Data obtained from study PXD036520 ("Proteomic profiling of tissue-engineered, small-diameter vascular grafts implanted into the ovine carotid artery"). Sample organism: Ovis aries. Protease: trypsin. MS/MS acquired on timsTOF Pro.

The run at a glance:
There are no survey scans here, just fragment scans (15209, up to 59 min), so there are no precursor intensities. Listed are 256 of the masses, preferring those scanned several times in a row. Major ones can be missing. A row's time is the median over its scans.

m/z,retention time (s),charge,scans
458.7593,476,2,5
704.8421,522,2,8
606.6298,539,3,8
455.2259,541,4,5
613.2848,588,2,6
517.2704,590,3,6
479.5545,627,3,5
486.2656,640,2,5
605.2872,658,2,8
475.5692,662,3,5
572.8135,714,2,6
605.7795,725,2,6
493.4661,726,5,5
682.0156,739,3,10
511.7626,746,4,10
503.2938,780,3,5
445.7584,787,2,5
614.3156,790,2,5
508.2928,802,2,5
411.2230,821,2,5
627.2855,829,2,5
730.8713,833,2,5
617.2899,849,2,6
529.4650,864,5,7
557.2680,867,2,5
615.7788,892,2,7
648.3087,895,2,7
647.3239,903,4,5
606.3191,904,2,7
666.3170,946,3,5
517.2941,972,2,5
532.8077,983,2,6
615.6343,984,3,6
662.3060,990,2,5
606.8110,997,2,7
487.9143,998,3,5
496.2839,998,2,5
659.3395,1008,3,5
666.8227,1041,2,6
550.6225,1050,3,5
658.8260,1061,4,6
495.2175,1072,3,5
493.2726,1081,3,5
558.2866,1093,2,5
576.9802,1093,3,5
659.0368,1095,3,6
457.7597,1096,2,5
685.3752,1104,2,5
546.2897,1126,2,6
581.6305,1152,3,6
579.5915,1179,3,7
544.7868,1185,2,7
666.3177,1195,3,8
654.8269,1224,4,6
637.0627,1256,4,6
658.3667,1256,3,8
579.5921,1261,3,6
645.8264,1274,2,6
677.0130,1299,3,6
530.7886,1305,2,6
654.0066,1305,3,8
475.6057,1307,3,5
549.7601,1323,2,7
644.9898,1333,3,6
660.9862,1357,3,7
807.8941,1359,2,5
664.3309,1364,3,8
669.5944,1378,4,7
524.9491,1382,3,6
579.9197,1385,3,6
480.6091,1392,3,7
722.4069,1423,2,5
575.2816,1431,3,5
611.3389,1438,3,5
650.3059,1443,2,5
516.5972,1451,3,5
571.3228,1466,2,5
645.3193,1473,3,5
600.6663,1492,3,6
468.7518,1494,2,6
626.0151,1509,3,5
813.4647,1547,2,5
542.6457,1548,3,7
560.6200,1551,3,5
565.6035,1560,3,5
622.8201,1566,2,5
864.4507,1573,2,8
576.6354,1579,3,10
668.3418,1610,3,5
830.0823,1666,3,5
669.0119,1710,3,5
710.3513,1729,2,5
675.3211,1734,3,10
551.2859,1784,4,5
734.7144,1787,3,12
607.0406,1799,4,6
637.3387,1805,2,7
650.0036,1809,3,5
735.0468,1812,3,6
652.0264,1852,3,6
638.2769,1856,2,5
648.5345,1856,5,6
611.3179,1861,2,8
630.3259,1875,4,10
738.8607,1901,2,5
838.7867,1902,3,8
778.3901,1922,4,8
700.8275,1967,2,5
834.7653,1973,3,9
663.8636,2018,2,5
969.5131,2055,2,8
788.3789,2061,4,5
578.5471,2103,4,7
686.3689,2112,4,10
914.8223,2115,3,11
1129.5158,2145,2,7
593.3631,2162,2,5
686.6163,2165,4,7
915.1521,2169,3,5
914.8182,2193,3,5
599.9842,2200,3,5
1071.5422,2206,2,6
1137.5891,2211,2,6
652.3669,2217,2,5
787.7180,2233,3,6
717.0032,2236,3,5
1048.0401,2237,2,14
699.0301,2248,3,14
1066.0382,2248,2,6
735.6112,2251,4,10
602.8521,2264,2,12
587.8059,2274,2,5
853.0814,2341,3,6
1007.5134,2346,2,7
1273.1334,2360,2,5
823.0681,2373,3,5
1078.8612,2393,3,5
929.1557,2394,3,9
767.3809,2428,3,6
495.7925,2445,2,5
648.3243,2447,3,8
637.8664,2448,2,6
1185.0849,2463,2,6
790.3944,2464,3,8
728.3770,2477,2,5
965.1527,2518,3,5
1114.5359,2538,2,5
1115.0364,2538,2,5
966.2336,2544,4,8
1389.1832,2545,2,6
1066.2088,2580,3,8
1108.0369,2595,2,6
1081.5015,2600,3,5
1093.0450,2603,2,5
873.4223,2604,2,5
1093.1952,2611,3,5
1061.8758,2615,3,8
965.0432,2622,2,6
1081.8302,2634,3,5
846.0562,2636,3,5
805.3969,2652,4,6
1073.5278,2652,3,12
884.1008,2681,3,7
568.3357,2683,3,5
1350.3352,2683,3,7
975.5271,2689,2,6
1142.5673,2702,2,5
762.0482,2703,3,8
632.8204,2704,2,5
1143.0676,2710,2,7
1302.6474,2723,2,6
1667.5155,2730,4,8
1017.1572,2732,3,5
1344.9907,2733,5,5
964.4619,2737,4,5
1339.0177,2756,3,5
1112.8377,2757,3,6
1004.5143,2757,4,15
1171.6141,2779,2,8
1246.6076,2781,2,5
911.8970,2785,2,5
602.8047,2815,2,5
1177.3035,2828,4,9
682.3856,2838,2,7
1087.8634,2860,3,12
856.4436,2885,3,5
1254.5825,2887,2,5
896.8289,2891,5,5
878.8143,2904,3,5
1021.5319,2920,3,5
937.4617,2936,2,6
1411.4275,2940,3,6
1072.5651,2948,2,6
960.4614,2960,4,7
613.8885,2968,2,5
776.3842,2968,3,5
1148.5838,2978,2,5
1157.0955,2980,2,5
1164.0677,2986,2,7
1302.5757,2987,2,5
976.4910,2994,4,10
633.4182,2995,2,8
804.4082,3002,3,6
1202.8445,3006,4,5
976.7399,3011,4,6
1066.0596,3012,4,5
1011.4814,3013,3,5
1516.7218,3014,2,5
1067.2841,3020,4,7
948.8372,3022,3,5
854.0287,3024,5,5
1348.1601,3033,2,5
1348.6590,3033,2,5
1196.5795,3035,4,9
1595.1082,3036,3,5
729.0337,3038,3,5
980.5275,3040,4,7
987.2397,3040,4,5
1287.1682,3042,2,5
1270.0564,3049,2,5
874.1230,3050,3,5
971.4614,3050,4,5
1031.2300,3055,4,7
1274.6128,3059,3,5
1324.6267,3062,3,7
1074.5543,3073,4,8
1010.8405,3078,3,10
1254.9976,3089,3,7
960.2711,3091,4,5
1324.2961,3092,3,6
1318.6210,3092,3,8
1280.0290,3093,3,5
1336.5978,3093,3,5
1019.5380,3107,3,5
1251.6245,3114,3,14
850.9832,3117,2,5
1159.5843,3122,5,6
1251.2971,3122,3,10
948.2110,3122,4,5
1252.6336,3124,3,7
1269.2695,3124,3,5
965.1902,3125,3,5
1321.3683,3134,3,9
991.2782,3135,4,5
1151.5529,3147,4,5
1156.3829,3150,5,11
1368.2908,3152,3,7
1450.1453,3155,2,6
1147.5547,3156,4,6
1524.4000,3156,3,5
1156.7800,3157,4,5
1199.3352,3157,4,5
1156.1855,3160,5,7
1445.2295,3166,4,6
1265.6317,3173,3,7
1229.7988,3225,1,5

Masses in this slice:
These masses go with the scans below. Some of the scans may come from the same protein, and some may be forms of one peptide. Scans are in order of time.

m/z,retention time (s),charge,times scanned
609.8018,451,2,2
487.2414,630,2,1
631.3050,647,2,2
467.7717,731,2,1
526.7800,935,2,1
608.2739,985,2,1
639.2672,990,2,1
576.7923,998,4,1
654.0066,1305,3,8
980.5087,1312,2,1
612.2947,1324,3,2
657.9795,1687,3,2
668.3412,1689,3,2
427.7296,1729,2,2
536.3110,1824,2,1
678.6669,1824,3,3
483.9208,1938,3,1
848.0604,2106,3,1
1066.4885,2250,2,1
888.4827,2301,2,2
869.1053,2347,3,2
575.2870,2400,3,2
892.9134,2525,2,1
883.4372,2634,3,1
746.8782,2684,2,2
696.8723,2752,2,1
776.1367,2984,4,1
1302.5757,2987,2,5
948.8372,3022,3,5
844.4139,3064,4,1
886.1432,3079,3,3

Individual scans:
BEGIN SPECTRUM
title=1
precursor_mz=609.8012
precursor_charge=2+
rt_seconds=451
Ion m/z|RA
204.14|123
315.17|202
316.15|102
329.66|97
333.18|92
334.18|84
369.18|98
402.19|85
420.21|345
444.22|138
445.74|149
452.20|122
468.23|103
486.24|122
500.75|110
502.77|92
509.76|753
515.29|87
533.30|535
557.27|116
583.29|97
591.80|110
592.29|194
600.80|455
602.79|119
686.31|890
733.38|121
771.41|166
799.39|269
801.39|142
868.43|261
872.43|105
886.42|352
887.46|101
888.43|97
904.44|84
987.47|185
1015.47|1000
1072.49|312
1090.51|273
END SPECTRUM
Ranked matches:
1. AEERAELSEGK: very strong, 99%
Identified fragments:
204.14  y2
333.18  y3
420.21  y4
533.30  y5
733.38  y7
509.76  y9^2+
486.24  b4
557.27  b5
686.31  b6
799.39  b7
886.42  b8
1015.47  b9
1072.49  b10
315.17  y3-18
316.15  y3-17
402.19  y4-18
515.29  y5-18
872.43  y8-17
500.75  y9-18^2+
468.23  b4-18
868.43  b8-18
771.41  a7
987.47  a9
600.80  parent-18^2+

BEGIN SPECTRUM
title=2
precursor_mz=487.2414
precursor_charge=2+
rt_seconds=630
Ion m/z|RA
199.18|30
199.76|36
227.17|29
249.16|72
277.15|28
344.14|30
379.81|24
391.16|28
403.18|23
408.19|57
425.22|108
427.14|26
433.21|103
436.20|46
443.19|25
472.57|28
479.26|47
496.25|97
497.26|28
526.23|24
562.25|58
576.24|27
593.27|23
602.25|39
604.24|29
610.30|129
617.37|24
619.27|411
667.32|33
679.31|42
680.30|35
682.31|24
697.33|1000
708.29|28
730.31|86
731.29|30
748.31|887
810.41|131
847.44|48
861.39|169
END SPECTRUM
Ranked matches:
1. YLSNAYSR: very strong, 99%
Identified fragments:
425.22  y3
496.25  y4
610.30  y5
697.33  y6
810.41  y7
277.15  b2
408.19  y3-17
593.27  y5-17
679.31  y6-18
680.30  y6-17
249.16  a2
Likely also present: LLEGEEER, charge 2, m/z 487.74; its peaks: b2 227.17, y4 562.25, y5 619.27, y6 748.31, y7 861.39

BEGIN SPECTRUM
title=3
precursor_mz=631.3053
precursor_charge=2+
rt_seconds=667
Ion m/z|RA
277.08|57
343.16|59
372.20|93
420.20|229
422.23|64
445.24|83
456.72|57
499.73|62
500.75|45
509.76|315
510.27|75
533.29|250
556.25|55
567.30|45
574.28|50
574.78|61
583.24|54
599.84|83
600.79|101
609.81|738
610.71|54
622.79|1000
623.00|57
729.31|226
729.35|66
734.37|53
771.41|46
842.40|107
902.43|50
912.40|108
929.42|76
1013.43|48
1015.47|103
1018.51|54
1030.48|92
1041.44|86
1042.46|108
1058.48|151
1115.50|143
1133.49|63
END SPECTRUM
Against scan 1, this peptide measures about 43.01 Da heavier. The peaks in common include scan 1's y4, y5 and y9^2+. Moved by the same mass: scan 1's b6 to 729.31, b7 to 842.40, b8 to 929.42, b9 to 1058.48, b10 to 1115.50.
Ranked matches:
1. [+43.0058]-AEERAELSEGK: strong, 85%
Identified fragments:
420.20  y4
533.29  y5
445.24  y8^2+
1018.51  y9
509.76  y9^2+
574.28  y10^2+
729.31  b6
842.40  b7
929.42  b8
1058.48  b9
1115.50  b10
500.75  y9-18^2+
583.24  b5-17
912.40  b8-17
1041.44  b9-17
1030.48  a9
622.79  parent-17^2+
574.78  y10^2+ 13C

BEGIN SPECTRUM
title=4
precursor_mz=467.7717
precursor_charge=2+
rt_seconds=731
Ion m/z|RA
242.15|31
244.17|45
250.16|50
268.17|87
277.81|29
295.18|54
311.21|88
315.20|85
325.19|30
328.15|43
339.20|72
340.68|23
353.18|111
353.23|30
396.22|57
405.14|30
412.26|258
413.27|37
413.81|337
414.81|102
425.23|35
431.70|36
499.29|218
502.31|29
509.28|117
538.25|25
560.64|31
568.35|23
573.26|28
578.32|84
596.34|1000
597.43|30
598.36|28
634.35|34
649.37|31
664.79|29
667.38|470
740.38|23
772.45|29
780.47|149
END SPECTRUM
Ranked matches:
1. GPLAPSPAPK: very strong, 99%
Identified fragments:
244.17  y2
315.20  y3
412.26  y4
499.29  y5
596.34  y6
667.38  y7
780.47  y8
268.17  b3
339.20  b4
578.32  y6-18
649.37  y7-18
325.19  y7-18^2+
250.16  b3-18
311.21  a4
353.18  int. APSP

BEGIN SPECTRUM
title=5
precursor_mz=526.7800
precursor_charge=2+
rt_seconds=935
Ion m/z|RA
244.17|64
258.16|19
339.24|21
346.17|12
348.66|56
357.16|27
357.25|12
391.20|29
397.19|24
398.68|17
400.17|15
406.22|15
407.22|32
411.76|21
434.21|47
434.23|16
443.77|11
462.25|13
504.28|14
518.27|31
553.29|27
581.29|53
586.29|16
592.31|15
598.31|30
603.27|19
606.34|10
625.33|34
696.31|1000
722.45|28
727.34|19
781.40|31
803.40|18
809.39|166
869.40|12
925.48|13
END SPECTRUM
Ranked matches:
1. YRNFDIPK: very strong, 98%
Identified fragments:
244.17  y2
357.25  y3
434.21  b3
581.29  b4
696.31  b5
348.66  b5^2+
809.39  b6
339.24  y3-18
406.22  a3
553.29  a4
781.40  a6
518.27  parent-17^2+

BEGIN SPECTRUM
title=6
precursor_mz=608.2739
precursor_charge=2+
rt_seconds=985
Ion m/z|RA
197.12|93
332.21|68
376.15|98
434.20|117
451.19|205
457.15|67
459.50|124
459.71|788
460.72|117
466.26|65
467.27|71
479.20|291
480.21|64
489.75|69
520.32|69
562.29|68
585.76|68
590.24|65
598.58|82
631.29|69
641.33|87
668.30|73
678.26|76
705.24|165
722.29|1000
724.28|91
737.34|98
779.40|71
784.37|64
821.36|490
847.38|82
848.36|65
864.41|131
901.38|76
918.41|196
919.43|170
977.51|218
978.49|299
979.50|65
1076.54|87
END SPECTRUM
Ranked matches:
1. [-17.0265]-QSVPVNESC[+57.0215]GR: strong, 90%
Identified fragments:
479.20  y4
722.29  y6
821.36  y7
918.41  y8
459.71  y8^2+
737.34  b7
590.24  y5-18
901.38  y8-17
451.19  y8-17^2+

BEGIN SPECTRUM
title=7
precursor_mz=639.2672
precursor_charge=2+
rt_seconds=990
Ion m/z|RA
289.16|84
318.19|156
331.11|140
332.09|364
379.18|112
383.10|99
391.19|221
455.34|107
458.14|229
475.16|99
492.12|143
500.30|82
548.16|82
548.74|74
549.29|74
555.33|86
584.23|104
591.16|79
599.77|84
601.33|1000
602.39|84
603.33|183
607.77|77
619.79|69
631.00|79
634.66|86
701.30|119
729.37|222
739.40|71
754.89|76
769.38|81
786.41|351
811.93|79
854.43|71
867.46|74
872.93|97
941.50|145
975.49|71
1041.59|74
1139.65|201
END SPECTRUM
Ranked matches:
1. C[+39.9949]STC[+57.0215]GQPITDR: weak, 40%
Identified fragments:
391.19  y3
601.33  y5
786.41  y7
332.09  b3
492.12  b4
769.38  y7-17

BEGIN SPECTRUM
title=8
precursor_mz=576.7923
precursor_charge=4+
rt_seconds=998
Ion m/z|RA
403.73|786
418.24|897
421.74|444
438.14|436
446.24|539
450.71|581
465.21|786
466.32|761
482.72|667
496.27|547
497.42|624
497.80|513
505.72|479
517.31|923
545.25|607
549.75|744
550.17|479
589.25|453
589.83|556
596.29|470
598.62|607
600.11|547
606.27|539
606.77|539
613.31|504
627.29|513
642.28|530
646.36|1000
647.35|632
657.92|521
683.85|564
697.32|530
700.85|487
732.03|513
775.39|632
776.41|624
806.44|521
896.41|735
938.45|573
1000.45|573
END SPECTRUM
Ranked matches:
1. LTGIKHELQANC[+57.0215]YEEVKDR at M+1: strong, 90%
Identified fragments:
418.24  y3
517.31  y4
646.36  y5
775.39  y6
938.45  y7
549.75  y8^2+
606.77  y9^2+
642.28  y10^2+
596.29  b15^3+
697.32  y11-18^2+
438.14  int. NC[+57.0215]Y

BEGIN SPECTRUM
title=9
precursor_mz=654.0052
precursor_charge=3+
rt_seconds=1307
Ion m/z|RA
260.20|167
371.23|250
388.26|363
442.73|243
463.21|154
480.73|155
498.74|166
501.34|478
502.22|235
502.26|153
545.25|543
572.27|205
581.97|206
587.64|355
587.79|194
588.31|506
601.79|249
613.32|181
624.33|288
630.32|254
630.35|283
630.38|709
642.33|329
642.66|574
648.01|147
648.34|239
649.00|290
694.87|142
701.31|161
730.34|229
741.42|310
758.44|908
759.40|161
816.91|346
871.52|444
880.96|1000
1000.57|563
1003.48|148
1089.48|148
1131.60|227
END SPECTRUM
Ranked matches:
1. AQKDEEKMEIQEIQLK: very strong, 99%
Identified fragments:
260.20  y2
388.26  y3
501.34  y4
630.38  y5
758.44  y6
871.52  y7
1000.57  y8
1131.60  y9
630.35  y10^2+
694.87  y11^2+
759.40  y12^2+
816.91  y13^2+
880.96  y14^2+
587.64  y14^3+
572.27  b5
701.31  b6
480.73  b8^2+
1089.48  b9
545.25  b9^2+
601.79  b10^2+
730.34  b12^2+
371.23  y3-17
741.42  y6-17
648.34  parent-17^3+
502.26  int. KMEI

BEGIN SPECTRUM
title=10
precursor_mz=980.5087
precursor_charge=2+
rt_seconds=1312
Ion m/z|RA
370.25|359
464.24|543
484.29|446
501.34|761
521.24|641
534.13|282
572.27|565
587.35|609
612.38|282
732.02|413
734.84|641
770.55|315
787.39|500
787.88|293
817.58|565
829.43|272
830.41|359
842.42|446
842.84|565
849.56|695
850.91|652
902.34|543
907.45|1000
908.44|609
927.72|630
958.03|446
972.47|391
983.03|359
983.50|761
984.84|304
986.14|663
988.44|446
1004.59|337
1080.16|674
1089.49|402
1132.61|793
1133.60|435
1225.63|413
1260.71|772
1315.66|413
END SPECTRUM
Same neutral mass as scan 9, in a different charge state and at about the same time. Shared peaks include scan 9's b5, b9 and y4.
Ranked matches:
1. AQKDEEKMEIQEIQLK: strong, 90%
Identified fragments:
501.34  y4
572.27  b5
1089.49  b9
850.91  b14^2+
907.45  b15^2+
612.38  y5-18

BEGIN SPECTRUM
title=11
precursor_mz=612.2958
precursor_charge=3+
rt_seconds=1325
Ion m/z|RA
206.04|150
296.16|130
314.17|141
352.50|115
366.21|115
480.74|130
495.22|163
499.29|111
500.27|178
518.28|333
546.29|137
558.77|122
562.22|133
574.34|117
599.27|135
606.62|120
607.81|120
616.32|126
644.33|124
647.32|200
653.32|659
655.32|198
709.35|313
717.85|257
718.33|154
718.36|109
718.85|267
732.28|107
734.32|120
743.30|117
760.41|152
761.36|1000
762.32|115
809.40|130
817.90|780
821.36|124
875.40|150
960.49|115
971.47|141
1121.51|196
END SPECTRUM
Ranked matches:
1. AELSEGKC[+57.0215]AELEEELK: very strong, 99%
Identified fragments:
518.28  y4
647.32  y5
760.41  y6
960.49  y8
480.74  y8^2+
653.32  y11^2+
717.85  y12^2+
761.36  y13^2+
817.90  y14^2+
314.17  b3
875.40  b8
500.27  y4-18
296.16  b3-18
606.62  parent-17^3+

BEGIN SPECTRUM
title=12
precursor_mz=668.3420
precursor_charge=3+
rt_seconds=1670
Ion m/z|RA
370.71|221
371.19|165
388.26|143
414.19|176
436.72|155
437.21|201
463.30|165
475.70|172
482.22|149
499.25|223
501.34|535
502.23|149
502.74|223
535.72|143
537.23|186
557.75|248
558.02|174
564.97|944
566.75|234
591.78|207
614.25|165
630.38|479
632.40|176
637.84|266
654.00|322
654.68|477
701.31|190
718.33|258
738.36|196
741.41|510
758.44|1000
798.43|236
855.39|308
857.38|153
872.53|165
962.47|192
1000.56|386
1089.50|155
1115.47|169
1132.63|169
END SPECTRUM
Against scan 9, this peptide measures about 43.01 Da heavier. Shared peaks include scan 9's b6, y3, y4, y5, y6 and y8. Moved by the same mass, divided by the ion's charge: scan 9's b8^2+ to 502.23, b9^2+ to 566.75.
Ranked matches:
1. AQKDEEK[+43.0058]MEIQEIQLK: moderate, 80%
Identified fragments:
388.26  y3
501.34  y4
630.38  y5
758.44  y6
1000.56  y8
701.31  b6
436.72  b7^2+
502.23  b8^2+
566.75  b9^2+
741.41  y6-17
370.71  y6-18^2+
855.39  b7-17
1115.47  b9-17
557.75  b9-18^2+
371.19  int. EIQ
499.25  int. QEIQ

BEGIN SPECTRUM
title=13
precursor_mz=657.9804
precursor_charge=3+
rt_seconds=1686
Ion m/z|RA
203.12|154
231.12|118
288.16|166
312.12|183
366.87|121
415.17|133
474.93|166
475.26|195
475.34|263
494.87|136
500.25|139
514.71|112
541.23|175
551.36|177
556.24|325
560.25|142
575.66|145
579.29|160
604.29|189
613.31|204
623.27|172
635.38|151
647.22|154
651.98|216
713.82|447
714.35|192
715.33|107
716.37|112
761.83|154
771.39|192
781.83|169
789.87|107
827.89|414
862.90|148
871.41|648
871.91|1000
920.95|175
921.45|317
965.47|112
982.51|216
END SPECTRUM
Ranked matches:
1. MVSDINSGWQHLEQAEK: strong, 90%
Identified fragments:
475.26  y4
604.29  y5
982.51  y8
613.31  y10^2+
827.89  y14^2+
871.41  y15^2+
920.95  y16^2+
231.12  b2
965.47  y8-17
862.90  y15-17^2+
415.17  b4-18
203.12  a2
651.98  parent-18^3+
871.91  y15^2+ 13C
921.45  y16^2+ 13C

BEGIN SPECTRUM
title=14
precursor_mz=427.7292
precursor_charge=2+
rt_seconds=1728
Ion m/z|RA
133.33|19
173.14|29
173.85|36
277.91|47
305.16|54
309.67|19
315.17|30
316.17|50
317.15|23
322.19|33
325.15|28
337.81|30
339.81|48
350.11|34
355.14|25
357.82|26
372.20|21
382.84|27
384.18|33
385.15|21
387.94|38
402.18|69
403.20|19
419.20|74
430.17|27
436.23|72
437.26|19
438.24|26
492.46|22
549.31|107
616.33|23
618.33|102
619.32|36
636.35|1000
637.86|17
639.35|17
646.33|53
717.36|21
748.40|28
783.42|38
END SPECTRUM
Ranked matches:
1. AFSINFR: very strong, 99%
Identified fragments:
322.19  y2
436.23  y3
549.31  y4
636.35  y5
783.42  y6
305.16  y2-17
419.20  y3-17
618.33  y5-18
619.32  y5-17
309.67  y5-18^2+
315.17  int. SIN

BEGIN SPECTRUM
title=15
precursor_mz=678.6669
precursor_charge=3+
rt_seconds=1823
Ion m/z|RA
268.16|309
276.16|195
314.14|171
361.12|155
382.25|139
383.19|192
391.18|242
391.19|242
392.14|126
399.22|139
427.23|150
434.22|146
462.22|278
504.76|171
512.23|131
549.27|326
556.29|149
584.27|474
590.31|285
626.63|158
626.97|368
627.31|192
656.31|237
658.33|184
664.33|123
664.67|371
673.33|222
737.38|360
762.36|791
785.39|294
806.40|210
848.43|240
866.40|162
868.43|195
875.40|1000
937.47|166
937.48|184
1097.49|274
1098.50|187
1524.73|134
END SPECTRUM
Ranked matches: none found

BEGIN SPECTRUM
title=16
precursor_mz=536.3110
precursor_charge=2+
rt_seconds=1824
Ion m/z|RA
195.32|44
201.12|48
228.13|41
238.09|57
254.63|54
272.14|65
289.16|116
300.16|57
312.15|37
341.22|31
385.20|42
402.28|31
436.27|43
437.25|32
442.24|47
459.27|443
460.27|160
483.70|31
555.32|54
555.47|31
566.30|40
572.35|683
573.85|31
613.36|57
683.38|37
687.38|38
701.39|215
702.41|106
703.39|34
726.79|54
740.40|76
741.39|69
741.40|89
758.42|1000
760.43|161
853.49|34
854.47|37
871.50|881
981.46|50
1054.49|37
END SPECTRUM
Ranked matches:
1. TVLGELGINR: very strong, 99%
Identified fragments:
289.16  y2
459.27  y4
572.35  y5
701.39  y6
758.42  y7
871.50  y8
201.12  b2
613.36  b6
272.14  y2-17
442.24  y4-17
683.38  y6-18
740.40  y7-18
741.39  y7-17
853.49  y8-18
854.47  y8-17

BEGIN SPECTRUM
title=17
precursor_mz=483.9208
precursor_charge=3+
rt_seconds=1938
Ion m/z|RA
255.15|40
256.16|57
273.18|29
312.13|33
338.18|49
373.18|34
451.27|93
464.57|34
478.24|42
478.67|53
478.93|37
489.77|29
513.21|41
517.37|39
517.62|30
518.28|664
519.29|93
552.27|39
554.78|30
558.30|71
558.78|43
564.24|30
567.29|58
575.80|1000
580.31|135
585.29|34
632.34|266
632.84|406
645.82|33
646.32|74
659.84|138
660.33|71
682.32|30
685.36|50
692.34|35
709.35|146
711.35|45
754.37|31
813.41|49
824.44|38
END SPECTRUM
Ranked matches:
1. WIDGRLEELYR: very strong, 99%
Identified fragments:
338.18  y2
451.27  y3
580.31  y4
709.35  y5
489.77  y7^2+
518.28  y8^2+
575.80  y9^2+
632.34  y10^2+
692.34  y5-17
567.29  y9-17^2+
478.24  parent-17^3+
632.84  y10^2+ 13C

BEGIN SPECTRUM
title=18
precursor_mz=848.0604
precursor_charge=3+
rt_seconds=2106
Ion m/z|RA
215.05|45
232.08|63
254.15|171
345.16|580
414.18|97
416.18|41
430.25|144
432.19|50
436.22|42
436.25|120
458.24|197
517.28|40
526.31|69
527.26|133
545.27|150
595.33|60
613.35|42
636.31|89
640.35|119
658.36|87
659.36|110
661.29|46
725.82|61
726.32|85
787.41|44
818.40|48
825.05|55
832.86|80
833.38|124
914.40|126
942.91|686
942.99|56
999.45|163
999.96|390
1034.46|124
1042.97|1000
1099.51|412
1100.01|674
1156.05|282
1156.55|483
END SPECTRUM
Ranked matches:
1. AC[+57.0215]LISLGYDVENDRQGDAEFNR: very strong, 99%
Identified fragments:
436.22  y3
636.31  y5
661.29  y11^2+
725.82  y12^2+
832.86  y14^2+
914.40  y15^2+
942.91  y16^2+
999.45  y17^2+
1042.97  y18^2+
1099.51  y19^2+
1156.05  y20^2+
232.08  b2
345.16  b3
458.24  b4
545.27  b5
658.36  b6
1034.46  y18-17^2+
527.26  b5-18
640.35  b6-18
430.25  a4
517.28  a5
726.32  y12^2+ 13C
1100.01  y19^2+ 13C
1156.55  y20^2+ 13C

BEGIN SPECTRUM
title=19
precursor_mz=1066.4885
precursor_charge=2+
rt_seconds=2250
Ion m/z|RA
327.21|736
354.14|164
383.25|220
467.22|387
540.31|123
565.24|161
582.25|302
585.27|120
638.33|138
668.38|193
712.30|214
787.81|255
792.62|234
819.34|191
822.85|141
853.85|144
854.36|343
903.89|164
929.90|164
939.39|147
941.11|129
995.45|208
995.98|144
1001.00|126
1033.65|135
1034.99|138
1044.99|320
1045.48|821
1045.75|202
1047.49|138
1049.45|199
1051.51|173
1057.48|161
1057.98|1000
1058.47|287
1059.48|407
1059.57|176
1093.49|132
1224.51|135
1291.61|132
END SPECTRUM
Ranked matches:
1. [+43.0058]-VLAVNQENEHLMEDYER: weak, 40%
Identified fragments:
467.22  y3
582.25  y4
853.85  y13^2+
995.45  y16^2+
327.21  b3
540.31  b5
668.38  b6
929.90  y15-18^2+
1057.48  parent-18^2+
1057.98  parent-17^2+

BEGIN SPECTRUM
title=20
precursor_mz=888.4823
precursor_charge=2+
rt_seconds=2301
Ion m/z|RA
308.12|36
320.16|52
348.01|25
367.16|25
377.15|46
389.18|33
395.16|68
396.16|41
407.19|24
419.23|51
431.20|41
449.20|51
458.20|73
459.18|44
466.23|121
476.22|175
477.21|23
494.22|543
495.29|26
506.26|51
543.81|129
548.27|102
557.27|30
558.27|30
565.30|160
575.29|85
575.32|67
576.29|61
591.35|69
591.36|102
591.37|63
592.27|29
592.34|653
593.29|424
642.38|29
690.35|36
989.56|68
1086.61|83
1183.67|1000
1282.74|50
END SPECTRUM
Ranked matches:
1. VSSGYVPPPVTTPFISK: strong, 90%
Identified fragments:
591.35  y5
989.56  y9
495.29  y9^2+
1086.61  y10
543.81  y10^2+
1183.67  y11
592.34  y11^2+
1282.74  y12
494.22  b5
593.29  b6
690.35  b7
476.22  b5-18
466.23  a5
565.30  a6
308.12  int. SGY
320.16  int. GYV
407.19  int. SGYV

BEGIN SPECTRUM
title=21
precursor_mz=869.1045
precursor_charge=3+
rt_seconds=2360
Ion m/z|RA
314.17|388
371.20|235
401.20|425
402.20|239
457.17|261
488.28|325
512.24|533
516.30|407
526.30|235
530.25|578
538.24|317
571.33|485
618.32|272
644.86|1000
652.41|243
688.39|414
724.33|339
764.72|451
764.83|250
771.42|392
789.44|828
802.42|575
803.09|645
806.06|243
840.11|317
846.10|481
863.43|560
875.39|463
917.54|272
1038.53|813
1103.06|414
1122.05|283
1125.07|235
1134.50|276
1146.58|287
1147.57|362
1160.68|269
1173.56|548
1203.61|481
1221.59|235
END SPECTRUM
Against scan 11, the neutral mass is about 770.43 Da heavier. The peaks in common include scan 11's b3 and b8. Moved by the same mass, divided by the ion's charge: scan 11's y11^2+ to 1038.53 (y18^2+ here), y12^2+ to 1103.06 (y19^2+ here), y13^2+ to 1146.58 (y20^2+ here).
Ranked matches:
1. AELSEGKC[+57.0215]AELEEELKTVTNNLK: very strong, 99%
Identified fragments:
488.28  y4
688.39  y6
789.44  y7
917.54  y8
644.86  y11^2+
1038.53  y18^2+
1103.06  y19^2+
1146.58  y20^2+
764.72  y20^3+
802.42  y21^3+
314.17  b3
401.20  b4
530.25  b5
875.39  b8
538.24  b10^2+
1173.56  b21^2+
571.33  y5-18
512.24  b5-18
1221.59  b22-17^2+
863.43  parent-17^3+
402.20  int. SEGK

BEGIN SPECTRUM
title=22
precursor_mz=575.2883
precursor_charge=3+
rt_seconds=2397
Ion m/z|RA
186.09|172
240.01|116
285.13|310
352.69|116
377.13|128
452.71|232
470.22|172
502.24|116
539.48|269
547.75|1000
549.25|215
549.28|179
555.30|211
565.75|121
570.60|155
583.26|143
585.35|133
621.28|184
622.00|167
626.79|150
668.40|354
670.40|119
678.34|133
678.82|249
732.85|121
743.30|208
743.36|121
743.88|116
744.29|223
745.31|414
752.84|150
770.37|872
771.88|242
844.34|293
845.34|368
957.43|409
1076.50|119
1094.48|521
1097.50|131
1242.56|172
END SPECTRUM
Ranked matches:
1. ALGQLFHITC[+57.0215]FTC[+57.0215]R: very strong, 99%
Identified fragments:
583.26  y4
743.30  y5
844.34  y6
957.43  y7
1094.48  y8
547.75  y8^2+
621.28  y9^2+
770.37  y12^2+
470.22  y7-18^2+
1076.50  y8-18
732.85  y11-18^2+
186.09  int. GQ
285.13  int. FH

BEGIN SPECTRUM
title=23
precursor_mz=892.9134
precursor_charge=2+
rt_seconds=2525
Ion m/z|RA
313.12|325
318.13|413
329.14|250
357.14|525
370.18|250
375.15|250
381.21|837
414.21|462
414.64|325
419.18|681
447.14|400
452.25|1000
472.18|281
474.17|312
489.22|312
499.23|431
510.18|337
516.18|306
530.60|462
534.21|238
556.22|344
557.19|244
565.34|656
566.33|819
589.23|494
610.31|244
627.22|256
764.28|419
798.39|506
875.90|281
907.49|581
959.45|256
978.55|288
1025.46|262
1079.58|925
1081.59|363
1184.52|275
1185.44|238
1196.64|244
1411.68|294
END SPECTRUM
Ranked matches:
1. [+43.0058]-ETTDTDTADQVIASFK: weak, 40%
Identified fragments:
381.21  y3
452.25  y4
565.34  y5
907.49  y8
1079.58  y10
375.15  b3
798.39  y15-17^2+
357.14  b3-18
318.13  int. TTD

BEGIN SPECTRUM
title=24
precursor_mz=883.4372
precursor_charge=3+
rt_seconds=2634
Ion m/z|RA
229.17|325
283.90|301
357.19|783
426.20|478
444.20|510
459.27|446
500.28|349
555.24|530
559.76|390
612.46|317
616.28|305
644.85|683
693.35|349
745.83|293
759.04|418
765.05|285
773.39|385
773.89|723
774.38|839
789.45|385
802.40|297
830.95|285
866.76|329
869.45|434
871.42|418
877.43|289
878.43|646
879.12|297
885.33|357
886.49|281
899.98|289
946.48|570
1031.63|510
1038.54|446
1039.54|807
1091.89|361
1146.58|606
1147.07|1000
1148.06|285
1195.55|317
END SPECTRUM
Ranked matches:
1. [+43.0058]-AELSEGKC[+57.0215]AELEEELKTVTNNLK: weak, 40%
Identified fragments:
789.45  y7
459.27  y8^2+
644.85  y11^2+
1038.54  y18^2+
1146.58  y20^2+
444.20  b4
616.28  b11^2+
426.20  b4-18
555.24  b5-18
877.43  parent-18^3+
1147.07  y20^2+ 13C

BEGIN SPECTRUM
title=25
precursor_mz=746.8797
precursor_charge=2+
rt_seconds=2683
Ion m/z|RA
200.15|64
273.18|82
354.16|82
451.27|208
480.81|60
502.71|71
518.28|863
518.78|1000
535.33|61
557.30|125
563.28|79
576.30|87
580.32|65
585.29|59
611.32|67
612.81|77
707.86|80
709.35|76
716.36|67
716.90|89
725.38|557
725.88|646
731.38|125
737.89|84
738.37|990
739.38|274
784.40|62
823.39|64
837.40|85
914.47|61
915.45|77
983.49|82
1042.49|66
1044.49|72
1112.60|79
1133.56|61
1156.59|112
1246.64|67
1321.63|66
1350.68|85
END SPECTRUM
Ranked matches:
1. [+43.0058]-WIDGRLEELYR: very weak, 30%
Identified fragments:
451.27  y3
709.35  y5
518.28  y8^2+
784.40  b6
1042.49  b8
563.28  y4-17
1133.56  y9-17
1246.64  y10-17
738.37  parent-17^2+
518.78  y8^2+ 13C

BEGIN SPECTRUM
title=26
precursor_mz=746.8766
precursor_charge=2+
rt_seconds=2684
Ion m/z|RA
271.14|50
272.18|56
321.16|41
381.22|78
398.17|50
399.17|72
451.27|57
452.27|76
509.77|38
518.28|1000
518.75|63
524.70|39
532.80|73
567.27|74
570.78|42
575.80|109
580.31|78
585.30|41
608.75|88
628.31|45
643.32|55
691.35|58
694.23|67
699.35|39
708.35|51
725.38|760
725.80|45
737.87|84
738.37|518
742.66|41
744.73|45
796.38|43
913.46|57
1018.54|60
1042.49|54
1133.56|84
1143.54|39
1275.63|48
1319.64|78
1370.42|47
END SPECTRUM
Ranked matches:
1. [+43.0058]-WIDGRLEELYR: weak, 40%
Identified fragments:
451.27  y3
580.31  y4
518.28  y8^2+
575.80  y9^2+
913.46  b7
1042.49  b8
321.16  y2-17
1018.54  y8-17
509.77  y8-17^2+
1133.56  y9-17
737.87  parent-18^2+
738.37  parent-17^2+

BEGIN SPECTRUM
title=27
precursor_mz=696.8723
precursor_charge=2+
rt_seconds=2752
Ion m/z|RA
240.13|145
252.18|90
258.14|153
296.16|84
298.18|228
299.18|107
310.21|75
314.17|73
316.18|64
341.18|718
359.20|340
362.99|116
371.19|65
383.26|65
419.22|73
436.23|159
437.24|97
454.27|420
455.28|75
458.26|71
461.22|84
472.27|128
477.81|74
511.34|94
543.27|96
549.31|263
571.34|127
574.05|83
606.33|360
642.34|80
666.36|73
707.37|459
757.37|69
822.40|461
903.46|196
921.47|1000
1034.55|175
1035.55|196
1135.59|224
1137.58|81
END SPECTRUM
Ranked matches:
1. [+43.0058]-TLTIVDTGIGMTK: moderate, 70%
2. [+43.0058]-TLTLVDTGIGMTK: very weak, 20%
Identified fragments (best match):
436.23  y4
549.31  y5
606.33  y6
707.37  y7
822.40  y8
921.47  y9
1034.55  y10
1135.59  y11
258.14  b2
359.20  b3
472.27  b4
571.34  b5
903.46  y9-18
240.13  b2-18
341.18  b3-18
454.27  b4-18

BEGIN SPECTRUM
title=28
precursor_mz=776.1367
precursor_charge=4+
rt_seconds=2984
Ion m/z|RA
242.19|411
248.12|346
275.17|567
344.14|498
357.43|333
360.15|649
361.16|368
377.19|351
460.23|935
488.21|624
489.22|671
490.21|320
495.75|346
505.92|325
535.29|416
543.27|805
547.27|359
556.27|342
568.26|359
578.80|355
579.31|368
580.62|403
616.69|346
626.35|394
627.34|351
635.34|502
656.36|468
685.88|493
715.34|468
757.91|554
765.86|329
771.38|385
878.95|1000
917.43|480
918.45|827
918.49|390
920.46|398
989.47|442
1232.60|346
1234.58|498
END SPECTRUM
Ranked matches:
1. IKVDEFVTHSLPFDQINEAFDLMHAGK: strong, 90%
Identified fragments:
275.17  y3
543.27  y5
656.36  y6
771.38  y7
918.45  y8
989.47  y9
242.19  b2
535.29  b9^2+
578.80  b10^2+
635.34  b11^2+
878.95  b15^2+
377.19  y7-18^2+
626.35  b11-18^2+
344.14  int. VDE
488.21  int. PFDQ
715.34  int. PFDQIN
579.31  b10^2+ 13C

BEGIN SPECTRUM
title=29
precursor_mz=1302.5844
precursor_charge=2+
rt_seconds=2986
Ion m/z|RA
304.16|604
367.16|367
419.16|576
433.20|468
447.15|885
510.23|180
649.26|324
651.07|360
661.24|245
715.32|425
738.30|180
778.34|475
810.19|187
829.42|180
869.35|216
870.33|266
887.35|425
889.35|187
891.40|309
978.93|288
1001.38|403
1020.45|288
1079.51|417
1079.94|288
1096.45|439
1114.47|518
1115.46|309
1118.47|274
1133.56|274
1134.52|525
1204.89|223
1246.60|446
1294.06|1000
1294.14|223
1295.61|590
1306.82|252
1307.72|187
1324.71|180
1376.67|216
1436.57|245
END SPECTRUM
Ranked matches:
1. EADMPDEVNIDELLELESEEER: strong, 90%
Identified fragments:
304.16  y2
433.20  y3
778.34  y6
891.40  y7
1020.45  y8
1246.60  y10
1079.51  y18^2+
447.15  b4
887.35  b8
1001.38  b9
1114.47  b10
1096.45  b10-18
419.16  a4
1294.06  parent-17^2+

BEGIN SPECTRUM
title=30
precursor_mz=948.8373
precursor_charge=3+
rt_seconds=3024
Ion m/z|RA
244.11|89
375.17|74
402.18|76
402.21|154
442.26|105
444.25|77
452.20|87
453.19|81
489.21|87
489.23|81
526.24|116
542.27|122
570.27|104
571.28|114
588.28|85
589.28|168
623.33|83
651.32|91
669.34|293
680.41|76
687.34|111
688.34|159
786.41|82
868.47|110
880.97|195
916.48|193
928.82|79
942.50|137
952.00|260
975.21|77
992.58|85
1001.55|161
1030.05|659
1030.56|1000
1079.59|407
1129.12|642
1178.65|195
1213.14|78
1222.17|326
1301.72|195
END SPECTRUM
Ranked matches:
1. GWGTSVVVGVAASGEEIATRPFQLVTGR: strong, 90%
Identified fragments:
880.97  y16^2+
916.48  y17^2+
952.00  y18^2+
1001.55  y19^2+
1030.05  y20^2+
1079.59  y21^2+
1129.12  y22^2+
1178.65  y23^2+
1222.17  y24^2+
244.11  b2
402.18  b4
489.21  b5
588.28  b6
687.34  b7
786.41  b8
942.50  b10
1213.14  y24-18^2+
570.27  b6-18
669.34  b7-18
442.26  int. QLVT
1030.56  y20^2+ 13C

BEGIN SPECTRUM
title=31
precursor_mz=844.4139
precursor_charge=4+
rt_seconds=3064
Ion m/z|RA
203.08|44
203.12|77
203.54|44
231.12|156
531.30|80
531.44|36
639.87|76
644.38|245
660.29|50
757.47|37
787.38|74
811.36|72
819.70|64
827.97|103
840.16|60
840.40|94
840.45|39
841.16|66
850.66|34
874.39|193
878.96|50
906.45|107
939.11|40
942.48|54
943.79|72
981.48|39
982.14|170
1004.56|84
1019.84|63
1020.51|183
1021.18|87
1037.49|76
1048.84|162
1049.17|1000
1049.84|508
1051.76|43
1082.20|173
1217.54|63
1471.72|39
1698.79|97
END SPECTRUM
Ranked matches:
1. MVSDINSGWQHLEQAEKGYEEWLLNEIR: strong, 90%
Identified fragments:
531.30  y4
644.38  y5
757.47  y6
943.79  y23^3+
1471.72  y24^2+
981.48  y24^3+
1019.84  y25^3+
1048.84  y26^3+
231.12  b2
811.36  b21^3+
203.12  a2
840.16  parent-17^4+

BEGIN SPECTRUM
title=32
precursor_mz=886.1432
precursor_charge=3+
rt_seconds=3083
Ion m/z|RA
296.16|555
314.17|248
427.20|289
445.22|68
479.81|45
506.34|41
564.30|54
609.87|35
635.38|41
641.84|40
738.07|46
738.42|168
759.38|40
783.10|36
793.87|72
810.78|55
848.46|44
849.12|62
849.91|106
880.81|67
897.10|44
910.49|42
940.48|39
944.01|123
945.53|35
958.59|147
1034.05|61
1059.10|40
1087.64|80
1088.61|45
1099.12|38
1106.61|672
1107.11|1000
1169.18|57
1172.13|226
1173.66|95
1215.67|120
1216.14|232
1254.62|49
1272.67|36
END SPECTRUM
Ranked matches:
1. [+43.0058]-ALSMPLNGLKEEDKEPIIELFVK: very weak, 25%
Identified fragments:
506.34  y4
635.38  y5
958.59  y8
479.81  y8^2+
1087.64  y9
944.01  y16^2+
940.48  b9
849.91  b15^2+

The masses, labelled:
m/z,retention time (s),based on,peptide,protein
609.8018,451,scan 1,AEERAELSEGK,Tropomyosin alpha-1 chain (A0A6P3TI22)
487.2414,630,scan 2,YLSNAYSR,Chloride intracellular channel protein (A0A6P3E1Y6)
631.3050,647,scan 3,[+43.0058]-AEERAELSEGK,Tropomyosin alpha-1 chain (A0A6P3TI22)
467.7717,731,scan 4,GPLAPSPAPK,ZYX
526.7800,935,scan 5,YRNFDIPK,Chloride intracellular channel protein (A0A6P3E1Y6)
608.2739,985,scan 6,[-17.0265]-QSVPVNESC[+57.0215]GR,ZYX
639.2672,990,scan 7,C[+39.9949]STC[+57.0215]GQPITDR (only a guess),"ZYX, if the peptide is right"
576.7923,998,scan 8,LTGIKHELQANC[+57.0215]YEEVKDR at M+1,CFL1
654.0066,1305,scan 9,AQKDEEKMEIQEIQLK,Tropomyosin alpha-1 chain (A0A6P3TI22)
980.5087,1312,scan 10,AQKDEEKMEIQEIQLK,Tropomyosin alpha-1 chain (A0A6P3TI22)
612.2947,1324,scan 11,AELSEGKC[+57.0215]AELEEELK,Tropomyosin alpha-1 chain (A0A6P3TI22)
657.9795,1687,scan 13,MVSDINSGWQHLEQAEK,Uncharacterized protein (A0A6P7ERK2)
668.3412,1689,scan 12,AQKDEEK[+43.0058]MEIQEIQLK (uncertain),"Tropomyosin alpha-1 chain (A0A6P3TI22), if the peptide is right"
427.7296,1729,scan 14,AFSINFR,Alpha-1-antiproteinase (P12725)
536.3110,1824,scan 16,TVLGELGINR,Alpha-1-antiproteinase (P12725)
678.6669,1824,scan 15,unknown,-
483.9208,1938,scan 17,WIDGRLEELYR,Protein phosphatase 1 regulatory subunit 14 (A0A6P3TEZ0)
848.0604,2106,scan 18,AC[+57.0215]LISLGYDVENDRQGDAEFNR,Uncharacterized protein (A0A6P7ERK2)
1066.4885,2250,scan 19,[+43.0058]-VLAVNQENEHLMEDYER (only a guess),"Uncharacterized protein (A0A6P7ERK2), if the peptide is right"
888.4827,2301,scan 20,VSSGYVPPPVTTPFISK,ZYX
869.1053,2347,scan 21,AELSEGKC[+57.0215]AELEEELKTVTNNLK,Tropomyosin alpha-1 chain (A0A6P3TI22)
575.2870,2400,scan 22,ALGQLFHITC[+57.0215]FTC[+57.0215]R,ZYX
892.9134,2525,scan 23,[+43.0058]-ETTDTDTADQVIASFK (only a guess),"Uncharacterized protein (A0A6P7ERK2), if the peptide is right"
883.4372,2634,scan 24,[+43.0058]-AELSEGKC[+57.0215]AELEEELKTVTNNLK (only a guess),"Tropomyosin alpha-1 chain (A0A6P3TI22), if the peptide is right"
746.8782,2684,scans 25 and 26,[+43.0058]-WIDGRLEELYR (only a guess),"Protein phosphatase 1 regulatory subunit 14 (A0A6P3TEZ0), if the peptide is right"
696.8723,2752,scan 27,[+43.0058]-TLTIVDTGIGMTK (I or L uncertain),HSP90AA1
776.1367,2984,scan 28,IKVDEFVTHSLPFDQINEAFDLMHAGK,Alcohol dehydrogenase class-3 (A0A836D4G2)
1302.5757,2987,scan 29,EADMPDEVNIDELLELESEEER,Protein phosphatase 1 regulatory subunit 14 (A0A6P3TEZ0)
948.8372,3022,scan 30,GWGTSVVVGVAASGEEIATRPFQLVTGR,Alcohol dehydrogenase class-3 (A0A836D4G2)
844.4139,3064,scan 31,MVSDINSGWQHLEQAEKGYEEWLLNEIR,Uncharacterized protein (A0A6P7ERK2)
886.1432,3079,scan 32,[+43.0058]-ALSMPLNGLKEEDKEPIIELFVK (only a guess),"Chloride intracellular channel protein (A0A6P3E1Y6), if the peptide is right"

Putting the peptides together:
- Scans 1, 3, 9, 10, 11 and 21: 4 peptides of Tropomyosin alpha-1 chain (JEQ12_018195, A0A6P3TI22). These scans cover residues 134-149 and 179-205 of its 284 residues. Scans 12 and 24 may belong here too.
- Scans 2 and 5: 2 peptides of Chloride intracellular channel protein (JEQ12_010091, A0A6P3E1Y6). These scans cover residues 205-212 and 220-227 of its 253 residues. Scan 32 may belong here too.
- Scans 4, 6, 20 and 22: 4 peptides of Zyxin (ZYX, A0AC11AQT0). These scans cover residues 219-235, 297-306, 418-428 and 442-455 of its 612 residues. Scan 7 may belong here too.
- Scans 13, 18 and 31: 3 peptides of Uncharacterized protein (JEQ12_005272, A0A6P7ERK2). These scans cover residues 379-406 and 792-813 of its 911 residues. Scans 19 and 23 may belong here too.
- Scans 14 and 16: 2 peptides of Alpha-1-antiproteinase (P12725). These scans cover residues 164-170 and 323-332 of its 416 residues.
- Scans 17 and 29: 2 peptides of Protein phosphatase 1 regulatory subunit 14 (JEQ12_005259, A0A6P3TEZ0). These scans cover residues 55-65 and 68-89 of its 147 residues. Scans 25 and 26 may belong here too.
- Scans 28 and 30: 2 peptides of Alcohol dehydrogenase class-3 (JEQ12_017264, A0A836D4G2). These scans cover residues 810-837 and 865-891 of its 899 residues.